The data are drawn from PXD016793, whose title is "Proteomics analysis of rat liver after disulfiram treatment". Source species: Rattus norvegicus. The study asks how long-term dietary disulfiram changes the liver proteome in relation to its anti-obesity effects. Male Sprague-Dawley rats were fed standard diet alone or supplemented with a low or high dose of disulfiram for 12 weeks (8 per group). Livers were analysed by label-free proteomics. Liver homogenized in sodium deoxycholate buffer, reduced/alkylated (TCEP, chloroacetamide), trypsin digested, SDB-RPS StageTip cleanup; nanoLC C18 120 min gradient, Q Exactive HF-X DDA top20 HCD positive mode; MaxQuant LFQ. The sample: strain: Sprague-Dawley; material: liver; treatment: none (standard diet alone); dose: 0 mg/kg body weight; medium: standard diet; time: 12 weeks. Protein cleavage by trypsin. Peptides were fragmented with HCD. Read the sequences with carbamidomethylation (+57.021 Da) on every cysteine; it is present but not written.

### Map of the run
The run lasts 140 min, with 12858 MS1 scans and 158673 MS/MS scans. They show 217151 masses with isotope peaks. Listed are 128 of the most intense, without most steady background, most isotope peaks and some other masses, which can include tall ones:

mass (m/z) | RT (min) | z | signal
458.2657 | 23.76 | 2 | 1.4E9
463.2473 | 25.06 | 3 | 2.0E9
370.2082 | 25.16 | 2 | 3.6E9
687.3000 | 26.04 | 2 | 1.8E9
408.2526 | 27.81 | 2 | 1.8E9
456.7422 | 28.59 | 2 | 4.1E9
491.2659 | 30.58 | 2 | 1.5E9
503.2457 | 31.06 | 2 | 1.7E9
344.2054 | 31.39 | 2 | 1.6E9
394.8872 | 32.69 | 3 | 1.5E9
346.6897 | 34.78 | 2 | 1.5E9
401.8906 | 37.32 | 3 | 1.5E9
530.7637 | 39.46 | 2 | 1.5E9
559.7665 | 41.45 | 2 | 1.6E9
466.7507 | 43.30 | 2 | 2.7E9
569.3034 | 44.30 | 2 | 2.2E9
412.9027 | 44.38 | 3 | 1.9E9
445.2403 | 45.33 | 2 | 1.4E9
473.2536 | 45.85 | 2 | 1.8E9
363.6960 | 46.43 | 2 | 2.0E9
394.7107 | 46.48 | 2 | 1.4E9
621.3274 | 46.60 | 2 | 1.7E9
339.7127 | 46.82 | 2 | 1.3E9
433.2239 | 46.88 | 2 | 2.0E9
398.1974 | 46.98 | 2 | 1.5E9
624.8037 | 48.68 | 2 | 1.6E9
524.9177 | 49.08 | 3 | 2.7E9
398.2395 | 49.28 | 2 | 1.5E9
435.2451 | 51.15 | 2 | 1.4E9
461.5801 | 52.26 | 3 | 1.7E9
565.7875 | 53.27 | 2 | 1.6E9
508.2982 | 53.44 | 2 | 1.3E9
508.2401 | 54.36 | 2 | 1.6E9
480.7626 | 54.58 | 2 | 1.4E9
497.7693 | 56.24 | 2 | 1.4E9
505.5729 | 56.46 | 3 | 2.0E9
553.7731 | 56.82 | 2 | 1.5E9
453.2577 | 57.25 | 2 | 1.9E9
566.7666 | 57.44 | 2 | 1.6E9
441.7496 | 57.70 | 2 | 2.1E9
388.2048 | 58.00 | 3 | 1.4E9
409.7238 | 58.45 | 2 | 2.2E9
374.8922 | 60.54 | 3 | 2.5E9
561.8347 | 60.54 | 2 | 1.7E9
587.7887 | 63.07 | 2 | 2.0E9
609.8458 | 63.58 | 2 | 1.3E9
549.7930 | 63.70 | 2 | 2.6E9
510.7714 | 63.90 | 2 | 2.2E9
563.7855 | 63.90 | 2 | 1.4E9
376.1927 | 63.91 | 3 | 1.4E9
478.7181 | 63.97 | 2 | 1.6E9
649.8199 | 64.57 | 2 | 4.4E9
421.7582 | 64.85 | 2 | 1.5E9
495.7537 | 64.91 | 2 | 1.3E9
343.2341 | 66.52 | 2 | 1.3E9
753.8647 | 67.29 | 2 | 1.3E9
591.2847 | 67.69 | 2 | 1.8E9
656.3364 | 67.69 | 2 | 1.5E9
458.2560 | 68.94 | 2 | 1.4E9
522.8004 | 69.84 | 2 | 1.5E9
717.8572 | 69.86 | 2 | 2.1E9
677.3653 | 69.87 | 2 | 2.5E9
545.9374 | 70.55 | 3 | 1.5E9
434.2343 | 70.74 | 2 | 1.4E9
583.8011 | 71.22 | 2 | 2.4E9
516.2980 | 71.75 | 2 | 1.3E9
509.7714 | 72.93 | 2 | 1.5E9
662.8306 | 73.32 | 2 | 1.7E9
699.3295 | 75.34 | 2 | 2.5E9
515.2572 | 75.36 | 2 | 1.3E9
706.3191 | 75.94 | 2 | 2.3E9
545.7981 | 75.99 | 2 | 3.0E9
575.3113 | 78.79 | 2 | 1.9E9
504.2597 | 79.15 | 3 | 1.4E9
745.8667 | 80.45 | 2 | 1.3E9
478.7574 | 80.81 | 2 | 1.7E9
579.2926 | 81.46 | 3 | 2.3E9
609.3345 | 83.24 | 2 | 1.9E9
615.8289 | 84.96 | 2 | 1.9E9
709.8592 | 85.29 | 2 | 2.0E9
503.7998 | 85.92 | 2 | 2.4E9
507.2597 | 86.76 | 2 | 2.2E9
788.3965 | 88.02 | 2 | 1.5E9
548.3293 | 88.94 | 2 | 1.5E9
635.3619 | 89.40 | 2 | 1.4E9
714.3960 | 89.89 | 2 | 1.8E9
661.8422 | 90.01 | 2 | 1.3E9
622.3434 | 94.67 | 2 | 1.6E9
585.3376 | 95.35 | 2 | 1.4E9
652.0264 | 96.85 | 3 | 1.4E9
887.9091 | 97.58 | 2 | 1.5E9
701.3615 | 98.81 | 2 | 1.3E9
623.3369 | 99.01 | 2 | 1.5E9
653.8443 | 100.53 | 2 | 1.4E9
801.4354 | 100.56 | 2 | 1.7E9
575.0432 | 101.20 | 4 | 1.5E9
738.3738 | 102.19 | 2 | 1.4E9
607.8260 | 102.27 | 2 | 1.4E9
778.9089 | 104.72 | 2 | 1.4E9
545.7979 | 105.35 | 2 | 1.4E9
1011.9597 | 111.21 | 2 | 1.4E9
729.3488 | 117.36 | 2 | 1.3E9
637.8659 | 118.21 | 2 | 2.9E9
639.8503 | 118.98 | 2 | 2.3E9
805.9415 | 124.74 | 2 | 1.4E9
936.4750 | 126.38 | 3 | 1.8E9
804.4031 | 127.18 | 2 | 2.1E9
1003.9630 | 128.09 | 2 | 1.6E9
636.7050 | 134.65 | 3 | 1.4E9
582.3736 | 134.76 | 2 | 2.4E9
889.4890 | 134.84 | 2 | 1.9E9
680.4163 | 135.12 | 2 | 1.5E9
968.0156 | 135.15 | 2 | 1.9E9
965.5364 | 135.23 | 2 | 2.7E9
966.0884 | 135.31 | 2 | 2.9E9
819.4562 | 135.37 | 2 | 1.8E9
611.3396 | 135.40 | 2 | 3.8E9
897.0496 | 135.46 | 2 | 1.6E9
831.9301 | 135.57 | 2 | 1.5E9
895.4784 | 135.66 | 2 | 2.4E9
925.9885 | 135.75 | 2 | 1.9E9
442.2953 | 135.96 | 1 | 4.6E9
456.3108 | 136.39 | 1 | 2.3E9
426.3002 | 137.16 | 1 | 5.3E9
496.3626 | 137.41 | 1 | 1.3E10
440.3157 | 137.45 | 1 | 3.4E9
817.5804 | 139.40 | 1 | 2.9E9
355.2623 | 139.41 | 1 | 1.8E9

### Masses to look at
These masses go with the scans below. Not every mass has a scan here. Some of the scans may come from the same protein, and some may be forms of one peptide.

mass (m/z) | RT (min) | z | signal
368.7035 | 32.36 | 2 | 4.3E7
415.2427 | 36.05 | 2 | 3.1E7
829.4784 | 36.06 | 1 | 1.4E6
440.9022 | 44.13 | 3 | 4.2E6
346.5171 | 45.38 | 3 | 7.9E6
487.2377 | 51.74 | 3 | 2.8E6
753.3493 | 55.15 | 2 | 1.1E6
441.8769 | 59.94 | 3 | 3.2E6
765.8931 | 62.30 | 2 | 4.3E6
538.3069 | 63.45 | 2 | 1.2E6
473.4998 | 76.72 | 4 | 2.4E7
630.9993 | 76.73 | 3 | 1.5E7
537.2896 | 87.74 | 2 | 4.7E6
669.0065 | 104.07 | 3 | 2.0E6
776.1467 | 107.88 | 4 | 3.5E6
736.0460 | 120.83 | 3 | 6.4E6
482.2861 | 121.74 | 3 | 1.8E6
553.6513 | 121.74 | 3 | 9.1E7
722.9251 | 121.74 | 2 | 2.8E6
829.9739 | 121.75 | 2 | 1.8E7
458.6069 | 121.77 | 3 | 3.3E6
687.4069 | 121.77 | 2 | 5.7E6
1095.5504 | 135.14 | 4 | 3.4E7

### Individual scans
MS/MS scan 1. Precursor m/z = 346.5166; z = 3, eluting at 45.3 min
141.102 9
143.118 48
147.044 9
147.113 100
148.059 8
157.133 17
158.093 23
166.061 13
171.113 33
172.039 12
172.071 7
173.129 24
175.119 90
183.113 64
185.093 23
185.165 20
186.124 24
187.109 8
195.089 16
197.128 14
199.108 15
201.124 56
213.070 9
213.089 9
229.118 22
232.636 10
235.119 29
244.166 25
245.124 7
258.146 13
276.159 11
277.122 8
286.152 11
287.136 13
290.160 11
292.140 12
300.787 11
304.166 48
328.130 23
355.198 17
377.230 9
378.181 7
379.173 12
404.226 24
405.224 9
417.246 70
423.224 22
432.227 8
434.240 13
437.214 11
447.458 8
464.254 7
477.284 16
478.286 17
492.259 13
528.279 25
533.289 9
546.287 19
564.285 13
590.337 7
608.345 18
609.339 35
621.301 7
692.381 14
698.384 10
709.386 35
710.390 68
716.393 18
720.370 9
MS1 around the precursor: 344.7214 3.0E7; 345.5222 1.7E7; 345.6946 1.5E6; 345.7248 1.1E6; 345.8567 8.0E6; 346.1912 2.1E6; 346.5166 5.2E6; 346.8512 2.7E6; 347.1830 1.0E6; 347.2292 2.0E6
Proposed peptides: {"SPHGLELER": "almost certain, 99%"}
From: Collagen alpha-1(XVIII) chain (Col18a1, A0A8I6GLR1)
Ions assigned:
ion	m/z
y_1 +R	175.119
y_2 +E	304.166
y_3 +L	417.246
y_4 +E	546.287
y_6 +GL	716.393
b_2 +SP	185.093
b_4 +HG	379.173
b_5 +L	492.259
b_6 +E	621.301
y_1-NH3	158.093
y_2-H2O	286.152
y_2-NH3	287.136
y_4-H2O	528.279
y_6-H2O	698.384
int(PHG)	292.140
int(PHGL)	405.224
int(HGLE)	437.214

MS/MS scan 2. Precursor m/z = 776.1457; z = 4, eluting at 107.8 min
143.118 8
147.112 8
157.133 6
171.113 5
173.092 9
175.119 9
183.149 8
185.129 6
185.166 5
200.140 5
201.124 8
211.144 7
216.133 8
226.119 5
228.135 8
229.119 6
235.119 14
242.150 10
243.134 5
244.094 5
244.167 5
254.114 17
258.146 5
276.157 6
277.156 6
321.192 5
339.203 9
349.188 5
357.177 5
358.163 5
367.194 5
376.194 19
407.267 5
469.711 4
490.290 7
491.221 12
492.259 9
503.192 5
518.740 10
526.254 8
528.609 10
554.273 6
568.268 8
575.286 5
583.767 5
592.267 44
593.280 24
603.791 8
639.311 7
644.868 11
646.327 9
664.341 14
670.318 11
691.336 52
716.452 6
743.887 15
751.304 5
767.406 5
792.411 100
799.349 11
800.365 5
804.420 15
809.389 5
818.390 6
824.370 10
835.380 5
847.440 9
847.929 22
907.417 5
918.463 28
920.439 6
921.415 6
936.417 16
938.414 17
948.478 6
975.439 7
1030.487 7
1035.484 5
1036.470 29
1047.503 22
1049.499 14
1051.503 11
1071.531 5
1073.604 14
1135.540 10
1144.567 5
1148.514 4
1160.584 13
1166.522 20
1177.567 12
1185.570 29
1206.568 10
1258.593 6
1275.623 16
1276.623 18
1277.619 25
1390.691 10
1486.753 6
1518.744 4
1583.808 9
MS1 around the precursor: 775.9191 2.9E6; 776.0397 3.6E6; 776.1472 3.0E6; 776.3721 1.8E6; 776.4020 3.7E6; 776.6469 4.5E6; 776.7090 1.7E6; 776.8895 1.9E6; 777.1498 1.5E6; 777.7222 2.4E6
Proposed peptides: {"TALPHGTDNEVAALQPPLVQLHEGSSYTR": "almost certain, 99%"}
From: Collagen alpha-1(XVIII) chain (Col18a1, A0A8I6GLR1)
Ions assigned:
ion	m/z
y_1 +R	175.119
y_4 +SYT	526.254
y_6 +GS	670.318
y_7 +E	799.349
y_8 +H	936.417
y_9 +L	1049.499
y_10 +Q	1177.567
y_11 +V	1276.623
y_13 +PL	1486.753
y_13^2	743.887
y_14 +P	1583.808
y_14^2	792.411
y_14^3	528.609
b_2 +TA	173.092
b_9	907.417
b_10 +E	1036.470
b_10^2	518.740
b_11 +V	1135.540
b_11^2	568.268
b_12 +A	1206.568
b_12^2	603.791
b_13 +A	1277.619
b_13^2	639.311
b_14 +L	1390.691
b_15 +Q	1518.744
y_11-H2O	1258.593
y_15-H2O^2	847.440
b_17-H2O^2	847.929
int(VAA)	242.150
int(LQP)	339.203
int(PPLV)	407.267
Probable co-eluting peptide: FDSKDEILLTLEK (2+, m/z 775.92): y_1 147.112, y_2 276.157, y_4 490.290, y_6 716.452, b_7 835.380, y_9 1073.604

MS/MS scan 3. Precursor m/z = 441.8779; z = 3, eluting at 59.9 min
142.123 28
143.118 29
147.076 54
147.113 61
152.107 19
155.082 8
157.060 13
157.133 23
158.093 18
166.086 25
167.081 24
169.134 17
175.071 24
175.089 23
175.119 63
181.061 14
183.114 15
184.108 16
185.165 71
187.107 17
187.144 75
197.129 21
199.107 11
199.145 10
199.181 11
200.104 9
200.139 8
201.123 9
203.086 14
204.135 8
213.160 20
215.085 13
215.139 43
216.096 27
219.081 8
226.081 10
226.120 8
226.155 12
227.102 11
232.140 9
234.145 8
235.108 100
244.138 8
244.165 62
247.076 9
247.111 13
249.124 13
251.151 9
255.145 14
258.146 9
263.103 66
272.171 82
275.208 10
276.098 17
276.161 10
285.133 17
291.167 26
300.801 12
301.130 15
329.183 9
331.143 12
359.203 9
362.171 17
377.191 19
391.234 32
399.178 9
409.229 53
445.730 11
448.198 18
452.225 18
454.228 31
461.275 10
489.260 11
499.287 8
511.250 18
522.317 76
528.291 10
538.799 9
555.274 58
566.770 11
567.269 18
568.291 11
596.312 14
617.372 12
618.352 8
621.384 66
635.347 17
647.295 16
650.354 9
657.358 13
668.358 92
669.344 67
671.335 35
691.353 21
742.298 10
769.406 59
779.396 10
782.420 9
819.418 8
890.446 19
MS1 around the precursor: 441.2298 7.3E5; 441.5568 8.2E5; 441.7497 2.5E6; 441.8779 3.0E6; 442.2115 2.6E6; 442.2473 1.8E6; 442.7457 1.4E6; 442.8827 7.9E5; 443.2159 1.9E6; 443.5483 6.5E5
Proposed peptides: {"SSQMAQYHFPK": "highly likely, 90%"}
From: Collagen alpha-1(XVIII) chain (Col18a1, A0A8I6GLR1)
Ions assigned:
ion	m/z
y_1 +K	147.113
y_2 +P	244.165
y_3 +F	391.234
y_4 +H	528.291
y_5 +Y	691.353
y_6 +Q	819.418
y_7 +A	890.446
y_7^2	445.730
y_8^2 +M	511.250
b_2 +SS	175.071
y_2-H2O	226.155
y_9-NH3^2	566.770
b_2-H2O	157.060
a_2	147.076
Probable co-eluting peptide: LTITYGSK (2+, m/z 441.75): b_2 215.139, y_2 234.145, y_3 291.167, y_4 454.228, y_5 555.274, y_6 668.358, y_7 769.406

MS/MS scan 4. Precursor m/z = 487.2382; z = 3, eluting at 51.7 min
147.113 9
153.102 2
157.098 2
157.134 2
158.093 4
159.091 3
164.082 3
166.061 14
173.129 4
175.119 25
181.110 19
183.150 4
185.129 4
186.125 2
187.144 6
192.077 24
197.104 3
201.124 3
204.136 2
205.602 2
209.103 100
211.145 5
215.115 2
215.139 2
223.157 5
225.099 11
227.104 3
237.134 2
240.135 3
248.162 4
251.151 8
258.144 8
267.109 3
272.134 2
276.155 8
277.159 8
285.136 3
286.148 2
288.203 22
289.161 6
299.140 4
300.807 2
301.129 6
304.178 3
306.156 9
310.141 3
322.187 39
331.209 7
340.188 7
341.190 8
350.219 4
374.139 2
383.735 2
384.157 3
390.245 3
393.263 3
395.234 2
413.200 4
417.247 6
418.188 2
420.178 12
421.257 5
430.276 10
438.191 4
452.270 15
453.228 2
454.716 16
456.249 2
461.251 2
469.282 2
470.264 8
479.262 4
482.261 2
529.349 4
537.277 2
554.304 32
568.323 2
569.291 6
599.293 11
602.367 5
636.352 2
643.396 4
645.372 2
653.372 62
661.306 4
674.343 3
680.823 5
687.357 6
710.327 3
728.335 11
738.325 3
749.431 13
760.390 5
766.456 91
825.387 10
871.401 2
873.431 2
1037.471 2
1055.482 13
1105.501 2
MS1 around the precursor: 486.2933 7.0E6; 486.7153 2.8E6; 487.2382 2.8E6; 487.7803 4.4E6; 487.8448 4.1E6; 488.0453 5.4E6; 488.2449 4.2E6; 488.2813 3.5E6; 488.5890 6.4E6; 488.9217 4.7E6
Proposed peptides: {"VPAHPSGNMSSFTK": "highly likely, 90%"}
From: Retinoic acid receptor RXR-alpha (Rxra, Q05343)
Ions assigned:
ion	m/z
y_1 +K	147.113
y_2 +T	248.162
y_3 +F	395.234
y_4 +S	482.261
y_5 +S	569.291
y_8 +GNM	871.401
y_10 +PS	1055.482
y_13^2 +PAH	680.823
y_10-H2O	1037.471
b_6-H2O^2	286.148
Probable co-eluting peptide: M(+15.99)PEFYNR (2+, m/z 486.72): y_1 175.119, y_2 289.161, b_3 374.139, y_4 599.293, y_5 728.335, y_6 825.387

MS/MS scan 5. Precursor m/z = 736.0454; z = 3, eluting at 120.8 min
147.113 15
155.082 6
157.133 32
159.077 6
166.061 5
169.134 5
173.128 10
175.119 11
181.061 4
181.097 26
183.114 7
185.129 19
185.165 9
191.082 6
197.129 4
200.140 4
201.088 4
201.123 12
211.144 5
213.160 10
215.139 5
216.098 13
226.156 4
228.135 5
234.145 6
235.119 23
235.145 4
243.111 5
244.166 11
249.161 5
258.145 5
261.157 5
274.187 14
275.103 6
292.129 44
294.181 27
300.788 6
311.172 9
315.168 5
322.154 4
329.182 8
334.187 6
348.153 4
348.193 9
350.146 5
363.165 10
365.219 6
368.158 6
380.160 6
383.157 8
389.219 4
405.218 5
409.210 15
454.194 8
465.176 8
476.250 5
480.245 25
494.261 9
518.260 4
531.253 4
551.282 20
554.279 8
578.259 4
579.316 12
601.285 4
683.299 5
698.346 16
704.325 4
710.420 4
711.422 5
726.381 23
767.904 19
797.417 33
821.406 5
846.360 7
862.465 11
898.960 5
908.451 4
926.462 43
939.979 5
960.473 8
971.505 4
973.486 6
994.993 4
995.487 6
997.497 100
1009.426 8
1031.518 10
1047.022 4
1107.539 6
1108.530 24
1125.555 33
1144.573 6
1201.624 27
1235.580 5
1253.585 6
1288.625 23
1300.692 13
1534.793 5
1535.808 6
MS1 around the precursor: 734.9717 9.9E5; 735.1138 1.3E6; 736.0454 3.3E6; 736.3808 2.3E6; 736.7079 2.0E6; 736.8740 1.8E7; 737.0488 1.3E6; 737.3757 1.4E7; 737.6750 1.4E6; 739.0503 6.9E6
Proposed peptides: {"ISQVEDPHVGLAYVFGPYSK": "almost certain, 99%"}
From: Collagen alpha-1(XVIII) chain (Col18a1, A0A8I6GLR1)
Ions assigned:
ion	m/z
y_1 +K	147.113
y_2 +S	234.145
y_4 +PY	494.261
y_5 +G	551.282
y_6 +F	698.346
y_7 +V	797.417
y_8 +Y	960.473
y_9 +A	1031.518
y_11 +GL	1201.624
y_12 +V	1300.692
y_14 +PH	1534.793
y_14^2	767.904
y_19^2	1047.022
b_2 +IS	201.123
b_3 +Q	329.182
y_4-H2O	476.250
y_18-NH3^2	994.993
b_2-H2O	183.114
b_3-H2O	311.172
a_2	173.128
int(SQV)	315.168
int(PHV)	334.187
int(PYS)	348.153
int(DPH)	350.146
y_18-NH3^2 iso1	995.487
y_14 iso1	1535.808
Probable co-eluting peptide: ALYQAEAFVADFK (2+, m/z 736.88): b_2 185.129, y_2 294.181, b_3 348.193, y_3 409.210, y_4 480.245, y_5 579.316, y_6 726.381, y_8 926.462, y_9 997.497, y_10 1125.555, y_11 1288.625

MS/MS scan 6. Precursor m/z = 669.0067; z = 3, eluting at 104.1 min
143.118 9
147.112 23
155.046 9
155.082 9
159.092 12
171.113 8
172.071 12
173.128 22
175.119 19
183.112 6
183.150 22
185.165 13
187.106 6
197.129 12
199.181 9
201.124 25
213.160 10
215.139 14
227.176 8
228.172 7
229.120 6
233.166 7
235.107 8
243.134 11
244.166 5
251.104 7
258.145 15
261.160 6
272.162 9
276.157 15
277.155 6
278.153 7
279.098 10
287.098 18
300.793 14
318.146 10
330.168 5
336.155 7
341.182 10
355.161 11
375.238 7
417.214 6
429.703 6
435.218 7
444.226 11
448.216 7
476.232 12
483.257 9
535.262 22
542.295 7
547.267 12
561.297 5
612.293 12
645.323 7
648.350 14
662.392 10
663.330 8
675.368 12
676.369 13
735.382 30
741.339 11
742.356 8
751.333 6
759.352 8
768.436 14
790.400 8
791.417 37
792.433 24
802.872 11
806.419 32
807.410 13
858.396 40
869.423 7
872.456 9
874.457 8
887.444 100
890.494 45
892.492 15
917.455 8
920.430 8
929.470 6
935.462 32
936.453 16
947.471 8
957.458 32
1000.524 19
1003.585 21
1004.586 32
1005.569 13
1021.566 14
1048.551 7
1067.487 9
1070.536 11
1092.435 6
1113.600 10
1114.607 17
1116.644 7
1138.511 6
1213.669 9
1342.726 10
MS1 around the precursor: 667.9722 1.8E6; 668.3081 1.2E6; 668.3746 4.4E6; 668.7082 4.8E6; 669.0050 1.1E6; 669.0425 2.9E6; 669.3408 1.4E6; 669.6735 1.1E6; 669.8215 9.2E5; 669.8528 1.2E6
Proposed peptides: {"VQREETDVLEASLCSLR": "almost certain, 99%"}
From: Rab GTPase-binding effector protein 2 (Rabep2, Q62835)
Ions assigned:
ion	m/z
y_1 +R	175.119
y_3 +SL	375.238
y_4 +C	535.262
y_5 +L	648.350
y_6 +S	735.382
y_7 +A	806.419
y_8 +E	935.462
y_9 +L	1048.551
b_7	858.396
b_7^2	429.703
b_8 +V	957.458
y_8-H2O	917.455
y_14-NH3^2	802.872
a_8	929.470
parent-NH3^3	663.330
int(ASL)	272.162
Probable co-eluting peptide: KVSFTVEVLLPDKAAEEK (3+, m/z 668.38): y_1 147.112, b_2 228.172, y_2 276.157, y_4 476.232, b_6 662.392, y_6 675.368, y_7 790.400, y_8 887.444, b_8 890.494, b_9 1003.585

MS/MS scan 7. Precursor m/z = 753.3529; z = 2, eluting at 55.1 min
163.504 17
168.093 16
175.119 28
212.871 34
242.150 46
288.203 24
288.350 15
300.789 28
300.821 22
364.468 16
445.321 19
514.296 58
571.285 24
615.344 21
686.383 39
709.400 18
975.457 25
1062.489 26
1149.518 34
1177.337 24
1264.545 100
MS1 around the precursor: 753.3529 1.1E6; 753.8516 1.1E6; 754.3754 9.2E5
Proposed peptides: {"IQDSSCEATPELR": "almost certain, 99%"}
From: KN motif and ankyrin repeat domains 1 (Kank1, A0A8I6GML0)
Ions assigned:
ion	m/z
y_1 +R	175.119
y_2 +L	288.203
y_4 +PE	514.296
y_5 +T	615.344
y_6 +A	686.383
y_8 +CE	975.457
y_9 +S	1062.489
y_10 +S	1149.518
y_11 +D	1264.545
b_2 +IQ	242.150

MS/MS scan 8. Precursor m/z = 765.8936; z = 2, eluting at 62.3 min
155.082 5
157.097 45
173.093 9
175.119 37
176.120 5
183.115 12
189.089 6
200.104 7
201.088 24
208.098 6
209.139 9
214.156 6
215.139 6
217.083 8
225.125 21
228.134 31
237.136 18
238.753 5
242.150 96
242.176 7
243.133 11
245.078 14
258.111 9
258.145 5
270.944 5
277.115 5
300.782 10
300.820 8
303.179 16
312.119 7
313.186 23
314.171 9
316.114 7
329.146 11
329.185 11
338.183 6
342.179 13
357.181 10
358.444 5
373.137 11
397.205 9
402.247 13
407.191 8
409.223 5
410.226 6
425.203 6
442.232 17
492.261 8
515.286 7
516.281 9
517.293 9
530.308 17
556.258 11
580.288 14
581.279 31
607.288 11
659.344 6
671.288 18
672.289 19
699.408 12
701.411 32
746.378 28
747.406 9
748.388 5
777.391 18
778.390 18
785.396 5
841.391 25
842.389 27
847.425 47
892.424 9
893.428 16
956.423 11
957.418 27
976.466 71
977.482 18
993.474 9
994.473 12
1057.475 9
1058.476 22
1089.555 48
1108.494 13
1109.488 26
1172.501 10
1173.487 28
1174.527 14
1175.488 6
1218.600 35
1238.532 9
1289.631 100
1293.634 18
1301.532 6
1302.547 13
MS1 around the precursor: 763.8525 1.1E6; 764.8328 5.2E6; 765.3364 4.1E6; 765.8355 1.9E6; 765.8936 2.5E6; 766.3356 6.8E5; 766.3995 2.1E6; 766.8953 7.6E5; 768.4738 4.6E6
Proposed peptides: {"LQAELETSEQVQR": "almost certain, 99%"}
From: Rab GTPase-binding effector protein 2 (Rabep2, Q62835)
Ions assigned:
ion	m/z
y_1 +R	175.119
y_2 +Q	303.179
y_3 +V	402.247
y_4 +Q	530.308
y_5 +E	659.344
y_6 +S	746.378
y_7 +T	847.425
y_8 +E	976.466
y_9 +L	1089.555
y_10 +E	1218.600
y_11 +A	1289.631
b_2 +LQ	242.150
b_3 +A	313.186
b_4 +E	442.232
b_7 +LET	785.396
b_2-NH3	225.125
b_4-NH3	425.203
a_2	214.156
int(AEL)	314.171
int(QAE)	329.146
y_1 iso1	176.120
Probable co-eluting peptide: VGAEDTDGIDM(+15.99)AYR (2+, m/z 764.83): b_2 157.097, b_3 228.134, y_2 338.183, y_4 556.258, y_7 841.391, y_11 1301.532

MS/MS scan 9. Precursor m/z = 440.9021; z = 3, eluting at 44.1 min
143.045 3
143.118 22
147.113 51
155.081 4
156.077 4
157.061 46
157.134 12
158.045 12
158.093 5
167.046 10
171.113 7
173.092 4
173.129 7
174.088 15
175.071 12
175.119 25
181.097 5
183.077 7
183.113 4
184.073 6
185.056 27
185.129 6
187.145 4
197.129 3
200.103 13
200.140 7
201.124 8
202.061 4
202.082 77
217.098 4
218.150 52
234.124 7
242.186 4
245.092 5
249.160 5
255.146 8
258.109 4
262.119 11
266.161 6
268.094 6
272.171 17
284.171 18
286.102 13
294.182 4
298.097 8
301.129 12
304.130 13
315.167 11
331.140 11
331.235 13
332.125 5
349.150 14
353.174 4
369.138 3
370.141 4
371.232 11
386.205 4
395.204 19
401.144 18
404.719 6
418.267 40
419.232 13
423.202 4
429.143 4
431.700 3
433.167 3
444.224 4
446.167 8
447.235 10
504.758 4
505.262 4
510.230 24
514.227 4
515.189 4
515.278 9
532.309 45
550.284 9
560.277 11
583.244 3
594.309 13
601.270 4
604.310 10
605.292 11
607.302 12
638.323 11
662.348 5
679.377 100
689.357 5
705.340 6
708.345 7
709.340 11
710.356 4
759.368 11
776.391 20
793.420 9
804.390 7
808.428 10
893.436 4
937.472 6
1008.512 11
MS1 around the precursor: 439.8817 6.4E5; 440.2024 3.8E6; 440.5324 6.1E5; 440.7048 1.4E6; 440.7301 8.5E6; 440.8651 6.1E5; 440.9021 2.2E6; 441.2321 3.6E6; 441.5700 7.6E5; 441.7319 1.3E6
Proposed peptides: {"IAQAEGLKDGYR": "highly likely, 90%"}
From: Histidine triad nucleotide binding protein 2 (Hint2, D4AB01)
Ions assigned:
ion	m/z
y_1 +R	175.119
y_3 +GY	395.204
y_4 +D	510.230
y_5 +K	638.323
y_7 +GL	808.428
y_7^2	404.719
y_8 +E	937.472
y_9 +A	1008.512
y_9^2	504.758
y_11^2 +AQ	604.310
b_2 +IA	185.129
y_1-NH3	158.093
y_10-NH3^2	560.277
a_2	157.134
y_9^2 iso1	505.262
Probable co-eluting peptide: SNFNSLAK (2+, m/z 440.73): y_1 147.113, b_2 202.082, y_2 218.150, y_3 331.235, b_3 349.150, y_4 418.267, y_5 532.309, y_6 679.377, y_7 793.420

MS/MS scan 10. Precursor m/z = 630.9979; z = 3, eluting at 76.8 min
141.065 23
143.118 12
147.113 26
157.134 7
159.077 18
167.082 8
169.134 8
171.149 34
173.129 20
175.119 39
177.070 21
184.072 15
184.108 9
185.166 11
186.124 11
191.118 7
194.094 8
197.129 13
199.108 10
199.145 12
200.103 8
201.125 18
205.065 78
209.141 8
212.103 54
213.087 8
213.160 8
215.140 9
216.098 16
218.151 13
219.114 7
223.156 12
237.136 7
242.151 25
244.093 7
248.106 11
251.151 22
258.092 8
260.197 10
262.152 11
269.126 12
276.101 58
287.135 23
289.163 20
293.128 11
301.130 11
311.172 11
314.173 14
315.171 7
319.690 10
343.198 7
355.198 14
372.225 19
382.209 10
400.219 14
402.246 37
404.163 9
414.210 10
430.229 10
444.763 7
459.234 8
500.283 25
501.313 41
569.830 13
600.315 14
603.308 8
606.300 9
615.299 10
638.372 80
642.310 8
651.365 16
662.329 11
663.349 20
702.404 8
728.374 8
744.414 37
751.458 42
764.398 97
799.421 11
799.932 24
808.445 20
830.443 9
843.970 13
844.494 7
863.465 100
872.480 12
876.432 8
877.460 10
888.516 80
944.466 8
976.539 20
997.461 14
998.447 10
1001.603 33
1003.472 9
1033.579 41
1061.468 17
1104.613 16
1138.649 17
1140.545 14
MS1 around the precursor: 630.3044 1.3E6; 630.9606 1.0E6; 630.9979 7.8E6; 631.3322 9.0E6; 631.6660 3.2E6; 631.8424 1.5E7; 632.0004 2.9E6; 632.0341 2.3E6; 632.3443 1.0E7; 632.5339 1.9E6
Proposed peptides: {"M(+15.99)GAQSVYHLHIHVLGGR": "almost certain, 99%"}
From: Histidine triad nucleotide binding protein 2 (Hint2, D4AB01)
Ions assigned:
ion	m/z
y_1 +R	175.119
y_3 +GG	289.163
y_4 +L	402.246
y_5 +V	501.313
y_6 +H	638.372
y_6^2	319.690
y_7 +I	751.458
y_8 +H	888.516
y_8^2	444.763
y_9 +L	1001.603
y_10 +H	1138.649
y_10^2	569.830
y_11^2 +Y	651.365
y_13^2 +SV	744.414
y_14^2 +Q	808.445
y_15^2 +A	843.970
y_16^2 +G	872.480
b_2 +M(+15.99)G	205.065
b_3 +A	276.101
b_4 +Q	404.163
b_9	1003.472
y_6-NH3^2	311.172
y_14-NH3^2	799.932
y_16-H2O^2	863.465
b_2-CH4SO	141.065
b_3-CH4SO	212.103
b_3-H2O	258.092
a_2	177.070
a_3	248.106
int(VL-CO)	185.166
int(AQ)	200.103
int(HV-CO)	209.141
int(VL)	213.160
int(QS)	216.098
int(HL-CO)	223.156
int(HV)	237.136
int(HL)	251.151
int(YH)	301.130
Probable co-eluting peptide: ASAGLVTCGSVLK (2+, m/z 631.84): y_1 147.113, b_2 159.077, y_2 260.197, b_4 287.135, b_5 400.219, y_6 663.349, y_7 764.398, y_11 1104.613

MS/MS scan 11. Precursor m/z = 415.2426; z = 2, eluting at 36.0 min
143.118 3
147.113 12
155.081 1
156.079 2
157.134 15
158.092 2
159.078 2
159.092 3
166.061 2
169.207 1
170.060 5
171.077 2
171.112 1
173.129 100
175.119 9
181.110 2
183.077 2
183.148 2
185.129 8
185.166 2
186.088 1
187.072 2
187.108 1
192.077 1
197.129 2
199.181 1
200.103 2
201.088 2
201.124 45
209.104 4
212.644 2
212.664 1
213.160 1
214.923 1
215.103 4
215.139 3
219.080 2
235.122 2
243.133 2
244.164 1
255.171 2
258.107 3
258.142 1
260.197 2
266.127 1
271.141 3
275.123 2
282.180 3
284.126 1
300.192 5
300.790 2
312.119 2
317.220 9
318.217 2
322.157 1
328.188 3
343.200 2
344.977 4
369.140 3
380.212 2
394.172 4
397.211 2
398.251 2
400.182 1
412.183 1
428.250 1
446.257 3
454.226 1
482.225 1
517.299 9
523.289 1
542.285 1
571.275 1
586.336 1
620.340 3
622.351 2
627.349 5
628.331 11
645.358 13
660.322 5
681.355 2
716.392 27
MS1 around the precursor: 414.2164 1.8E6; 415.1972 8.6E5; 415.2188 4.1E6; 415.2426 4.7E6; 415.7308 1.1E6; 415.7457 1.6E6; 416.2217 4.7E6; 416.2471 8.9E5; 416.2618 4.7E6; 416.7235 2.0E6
Relative to scan 9, this peptide measures about 491.21 Da lighter. The peaks in common include scan 9's b_2. Moved by the same mass: that scan's y_5 to 147.113 (y_1 here), y_7 to 317.220 (y_3 here), y_8 to 446.257 (y_4 here), y_9 to 517.299 (y_5 here).
Proposed peptides: {"IAQAEGLK": "almost certain, 99%"}
From: Histidine triad nucleotide binding protein 2 (Hint2, D4AB01)
Ions assigned:
ion	m/z
y_1 +K	147.113
y_2 +L	260.197
y_3 +G	317.220
y_4 +E	446.257
y_5 +A	517.299
y_6 +Q	645.358
y_7 +A	716.392
b_2 +IA	185.129
y_3-NH3	300.192
y_4-H2O	428.250
y_6-H2O	627.349
y_6-NH3	628.331
a_2	157.134
int(AEG)	258.107
int(AQA)	271.141
int(AQAE)	400.182

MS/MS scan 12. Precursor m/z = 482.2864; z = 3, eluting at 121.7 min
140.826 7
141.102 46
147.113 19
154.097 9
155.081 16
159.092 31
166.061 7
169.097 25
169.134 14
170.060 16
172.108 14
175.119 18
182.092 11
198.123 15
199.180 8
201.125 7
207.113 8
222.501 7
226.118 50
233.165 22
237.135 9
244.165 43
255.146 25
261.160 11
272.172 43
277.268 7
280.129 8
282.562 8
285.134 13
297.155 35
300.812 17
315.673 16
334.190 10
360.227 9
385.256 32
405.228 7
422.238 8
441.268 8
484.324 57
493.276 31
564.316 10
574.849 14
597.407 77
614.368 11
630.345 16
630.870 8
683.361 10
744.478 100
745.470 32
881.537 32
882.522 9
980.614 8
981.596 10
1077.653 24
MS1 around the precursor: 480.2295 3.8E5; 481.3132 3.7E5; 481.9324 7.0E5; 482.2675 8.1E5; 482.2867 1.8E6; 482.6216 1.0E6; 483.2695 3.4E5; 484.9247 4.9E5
Proposed peptides: {"APQAPVHFLVIPR": "almost certain, 99%"}
From: Histidine triad nucleotide binding protein 2 (Hint2, D4AB01)
Ions assigned:
ion	m/z
y_1 +R	175.119
y_2 +P	272.172
y_3 +I	385.256
y_4 +V	484.324
y_5 +L	597.407
y_6 +F	744.478
y_7 +H	881.537
y_7^2	441.268
y_8 +V	980.614
y_9 +P	1077.653
y_10^2 +A	574.849
b_2 +AP	169.097
b_3 +Q	297.155
b_6 +APV	564.316
y_2-NH3	255.146
b_3-NH3	280.129
b_7-H2O	683.361
a_2	141.102
int(PQ-CO)	198.123
int(PQ)	226.118
int(FL-CO)	233.165
int(VH)	237.135
int(FL)	261.160
int(HF)	285.134
int(PVH)	334.190
int(FLV)	360.227
int(PQAPV)	493.276

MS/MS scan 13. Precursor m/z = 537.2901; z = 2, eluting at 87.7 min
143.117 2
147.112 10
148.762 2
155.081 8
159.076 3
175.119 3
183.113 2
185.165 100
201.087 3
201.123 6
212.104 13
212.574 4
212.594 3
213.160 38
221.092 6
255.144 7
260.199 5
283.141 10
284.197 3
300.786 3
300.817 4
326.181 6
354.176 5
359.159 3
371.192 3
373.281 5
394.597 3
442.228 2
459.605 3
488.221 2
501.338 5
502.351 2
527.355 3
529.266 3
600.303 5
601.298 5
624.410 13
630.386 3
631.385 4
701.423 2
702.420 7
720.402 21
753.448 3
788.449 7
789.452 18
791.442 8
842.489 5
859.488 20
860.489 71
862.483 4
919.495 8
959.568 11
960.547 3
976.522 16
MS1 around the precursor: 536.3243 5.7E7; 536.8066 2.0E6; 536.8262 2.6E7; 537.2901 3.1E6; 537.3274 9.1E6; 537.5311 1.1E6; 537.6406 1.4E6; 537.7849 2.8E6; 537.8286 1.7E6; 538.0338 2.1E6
Proposed peptides: {"PGGAAPTIFSR": "almost certain, 99%"}
From: Histidine triad nucleotide binding protein 2 (Hint2, D4AB01)
Ions assigned:
ion	m/z
y_1 +R	175.119
y_6	720.402
y_7 +A	791.442
y_8 +A	862.483
y_9 +G	919.495
y_10 +G	976.522
b_2 +PG	155.081
b_3 +G	212.104
b_4 +A	283.141
b_5 +A	354.176
a_4	255.144
a_5	326.181

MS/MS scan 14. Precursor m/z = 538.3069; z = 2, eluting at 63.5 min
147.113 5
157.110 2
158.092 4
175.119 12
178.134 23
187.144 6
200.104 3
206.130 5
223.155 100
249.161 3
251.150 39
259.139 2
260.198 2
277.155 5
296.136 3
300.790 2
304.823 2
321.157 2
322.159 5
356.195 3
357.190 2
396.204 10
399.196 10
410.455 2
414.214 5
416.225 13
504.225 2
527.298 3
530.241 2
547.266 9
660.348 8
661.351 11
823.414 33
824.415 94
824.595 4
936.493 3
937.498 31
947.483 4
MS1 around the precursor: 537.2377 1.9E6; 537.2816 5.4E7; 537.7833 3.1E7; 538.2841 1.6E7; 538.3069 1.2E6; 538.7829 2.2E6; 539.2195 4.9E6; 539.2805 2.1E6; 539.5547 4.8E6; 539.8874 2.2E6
Proposed peptides: {"IHYLFNLR": "highly likely, 90%"}
From: Dynein axonemal heavy chain 2 (Dnah2, A0A0G2JYL5)
Ions assigned:
ion	m/z
y_1 +R	175.119
b_2 +IH	251.150
b_3 +Y	414.214
b_4 +L	527.298
y_1-H2O	157.110
y_1-NH3	158.092
b_3-H2O	396.204
a_2	223.155
Probable co-eluting peptide: HIYLMPSGR (2+, m/z 537.28): y_4 416.225, y_5 547.266, y_6 660.348, y_7 823.414, y_8 936.493

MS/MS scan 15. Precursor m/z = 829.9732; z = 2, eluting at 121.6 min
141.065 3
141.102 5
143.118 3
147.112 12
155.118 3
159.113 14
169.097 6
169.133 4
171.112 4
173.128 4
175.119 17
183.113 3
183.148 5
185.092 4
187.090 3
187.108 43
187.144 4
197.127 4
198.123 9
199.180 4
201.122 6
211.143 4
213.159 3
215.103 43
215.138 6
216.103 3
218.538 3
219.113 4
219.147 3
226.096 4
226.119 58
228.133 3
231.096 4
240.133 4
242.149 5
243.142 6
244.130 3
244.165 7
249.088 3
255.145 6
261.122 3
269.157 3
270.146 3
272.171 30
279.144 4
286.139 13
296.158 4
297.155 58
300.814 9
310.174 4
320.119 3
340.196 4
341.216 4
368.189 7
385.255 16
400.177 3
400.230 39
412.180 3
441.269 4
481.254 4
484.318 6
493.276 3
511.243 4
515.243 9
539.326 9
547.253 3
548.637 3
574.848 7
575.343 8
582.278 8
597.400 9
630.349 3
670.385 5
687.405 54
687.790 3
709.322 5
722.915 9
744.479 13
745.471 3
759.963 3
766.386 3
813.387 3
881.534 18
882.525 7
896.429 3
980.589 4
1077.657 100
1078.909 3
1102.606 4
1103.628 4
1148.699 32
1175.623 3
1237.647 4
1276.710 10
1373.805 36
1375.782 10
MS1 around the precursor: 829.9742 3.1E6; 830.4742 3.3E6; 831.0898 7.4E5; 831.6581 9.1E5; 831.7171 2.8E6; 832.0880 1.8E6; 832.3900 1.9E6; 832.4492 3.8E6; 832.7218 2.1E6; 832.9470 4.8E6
Compared with scan 12, the neutral mass is about 214.09 Da heavier. The two peak together, so the shorter may have broken off the longer in the ion source. Shared peaks include that scan's y_3, y_4, y_5, y_6, y_7, y_7^2, y_9 and y_10^2. Moved by the same mass: that scan's b_3 to 511.243 (b_5 here).
Proposed peptides: {"DVAPQAPVHFLVIPR": "almost certain, 99%"}
From: Histidine triad nucleotide binding protein 2 (Hint2, D4AB01)
Ions assigned:
ion	m/z
y_1 +R	175.119
y_2 +P	272.171
y_3 +I	385.255
y_4 +V	484.318
y_5 +L	597.400
y_6 +F	744.479
y_7 +H	881.534
y_7^2	441.269
y_8 +V	980.589
y_9 +P	1077.657
y_9^2	539.326
y_10 +A	1148.699
y_10^2	574.848
y_12 +PQ	1373.805
y_12^2	687.405
y_13^2 +A	722.915
b_2 +DV	215.103
b_3 +A	286.139
b_5 +PQ	511.243
b_6 +A	582.278
b_11	1175.623
y_2-NH3	255.145
a_2	187.108
int(AP-CO)	141.102
int(VA-CO)	143.118
int(AP)	169.097
int(PV-CO)	169.133
int(VA)	171.112
int(IP-CO)	183.148
int(PV)	197.127
int(PQ-CO)	198.123
int(IP)	211.143
int(LV)	213.159
int(PQ)	226.119
int(APQ)	297.155
int(PVHF)	481.254
int(PQAPV)	493.276

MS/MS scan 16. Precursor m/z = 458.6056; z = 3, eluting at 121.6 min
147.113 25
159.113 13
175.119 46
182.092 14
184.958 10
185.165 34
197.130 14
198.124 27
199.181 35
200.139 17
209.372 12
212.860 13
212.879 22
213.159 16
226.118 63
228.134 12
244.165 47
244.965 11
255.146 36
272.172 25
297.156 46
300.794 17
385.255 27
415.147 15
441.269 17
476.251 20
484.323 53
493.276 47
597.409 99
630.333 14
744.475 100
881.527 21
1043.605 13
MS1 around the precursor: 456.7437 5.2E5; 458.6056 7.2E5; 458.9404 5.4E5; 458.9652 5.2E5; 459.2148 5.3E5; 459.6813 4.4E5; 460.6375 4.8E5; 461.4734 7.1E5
Against scan 12, the neutral mass is about 71.04 Da lighter. The two peak together, so the shorter may have broken off the longer in the ion source. The peaks in common include that scan's y_1, y_2, y_3, y_4, y_5, y_6, y_7 and y_7^2. Shifted by that mass: scan 12's b_3 to 226.118 (b_2 here), b_6 to 493.276 (b_5 here).
Proposed peptides: {"PQAPVHFLVIPR": "almost certain, 99%"}
From: Histidine triad nucleotide binding protein 2 (Hint2, D4AB01)
Ions assigned:
ion	m/z
y_1 +R	175.119
y_2 +P	272.172
y_3 +I	385.255
y_4 +V	484.323
y_5 +L	597.409
y_6 +F	744.475
y_7 +H	881.527
y_7^2	441.269
b_2 +PQ	226.118
b_3 +A	297.156
b_5 +PV	493.276
b_6 +H	630.333
y_2-NH3	255.146
b_5-NH3	476.251
a_2	198.124
int(LV-CO)	185.165
int(LV)	213.159

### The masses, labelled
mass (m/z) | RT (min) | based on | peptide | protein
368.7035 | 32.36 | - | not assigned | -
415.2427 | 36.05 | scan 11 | IAQAEGLK | Hint2
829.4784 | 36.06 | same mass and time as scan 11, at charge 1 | IAQAEGLK | Hint2
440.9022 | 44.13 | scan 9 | IAQAEGLKDGYR | Hint2
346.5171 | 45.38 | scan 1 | SPHGLELER | Col18a1
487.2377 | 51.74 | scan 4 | VPAHPSGNMSSFTK | Rxra
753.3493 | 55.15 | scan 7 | IQDSSCEATPELR | Kank1
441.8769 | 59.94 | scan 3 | SSQMAQYHFPK | Col18a1
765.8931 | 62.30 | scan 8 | LQAELETSEQVQR | Rabep2
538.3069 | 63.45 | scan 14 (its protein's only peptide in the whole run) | IHYLFNLR | Dnah2 (rests on one peptide)
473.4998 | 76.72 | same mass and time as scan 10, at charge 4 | M(+15.99)GAQSVYHLHIHVLGGR | Hint2
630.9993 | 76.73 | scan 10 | M(+15.99)GAQSVYHLHIHVLGGR | Hint2
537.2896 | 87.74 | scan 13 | PGGAAPTIFSR | Hint2
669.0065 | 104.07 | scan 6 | VQREETDVLEASLCSLR | Rabep2
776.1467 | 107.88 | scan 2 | TALPHGTDNEVAALQPPLVQLHEGSSYTR | Col18a1
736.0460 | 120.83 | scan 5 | ISQVEDPHVGLAYVFGPYSK | Col18a1
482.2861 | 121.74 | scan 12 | APQAPVHFLVIPR | Hint2
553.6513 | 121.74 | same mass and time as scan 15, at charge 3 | DVAPQAPVHFLVIPR | Hint2
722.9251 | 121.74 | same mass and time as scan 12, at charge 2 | APQAPVHFLVIPR | Hint2
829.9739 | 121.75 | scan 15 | DVAPQAPVHFLVIPR | Hint2
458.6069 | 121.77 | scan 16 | PQAPVHFLVIPR | Hint2
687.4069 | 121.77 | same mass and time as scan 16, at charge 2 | PQAPVHFLVIPR | Hint2
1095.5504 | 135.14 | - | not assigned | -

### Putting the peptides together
- Scans 1, 2, 3 and 5: 4 peptides of Collagen alpha-1(XVIII) chain (Col18a1, A0A8I6GLR1). These scans cover residues 513-543, 648-656 and 1514-1542 of its 1785 residues.
- Scans 6 and 8: 2 peptides of Rab GTPase-binding effector protein 2 (Rabep2, Q62835). These scans cover residues 454-470 and 499-511 of its 554 residues.
- Scans 9, 10, 11, 12, 13, 15 and 16: 7 peptides of Histidine triad nucleotide binding protein 2 (Hint2, D4AB01). These scans cover residues 74-84, 106-120, 147-158 and 166-182 of its 189 residues.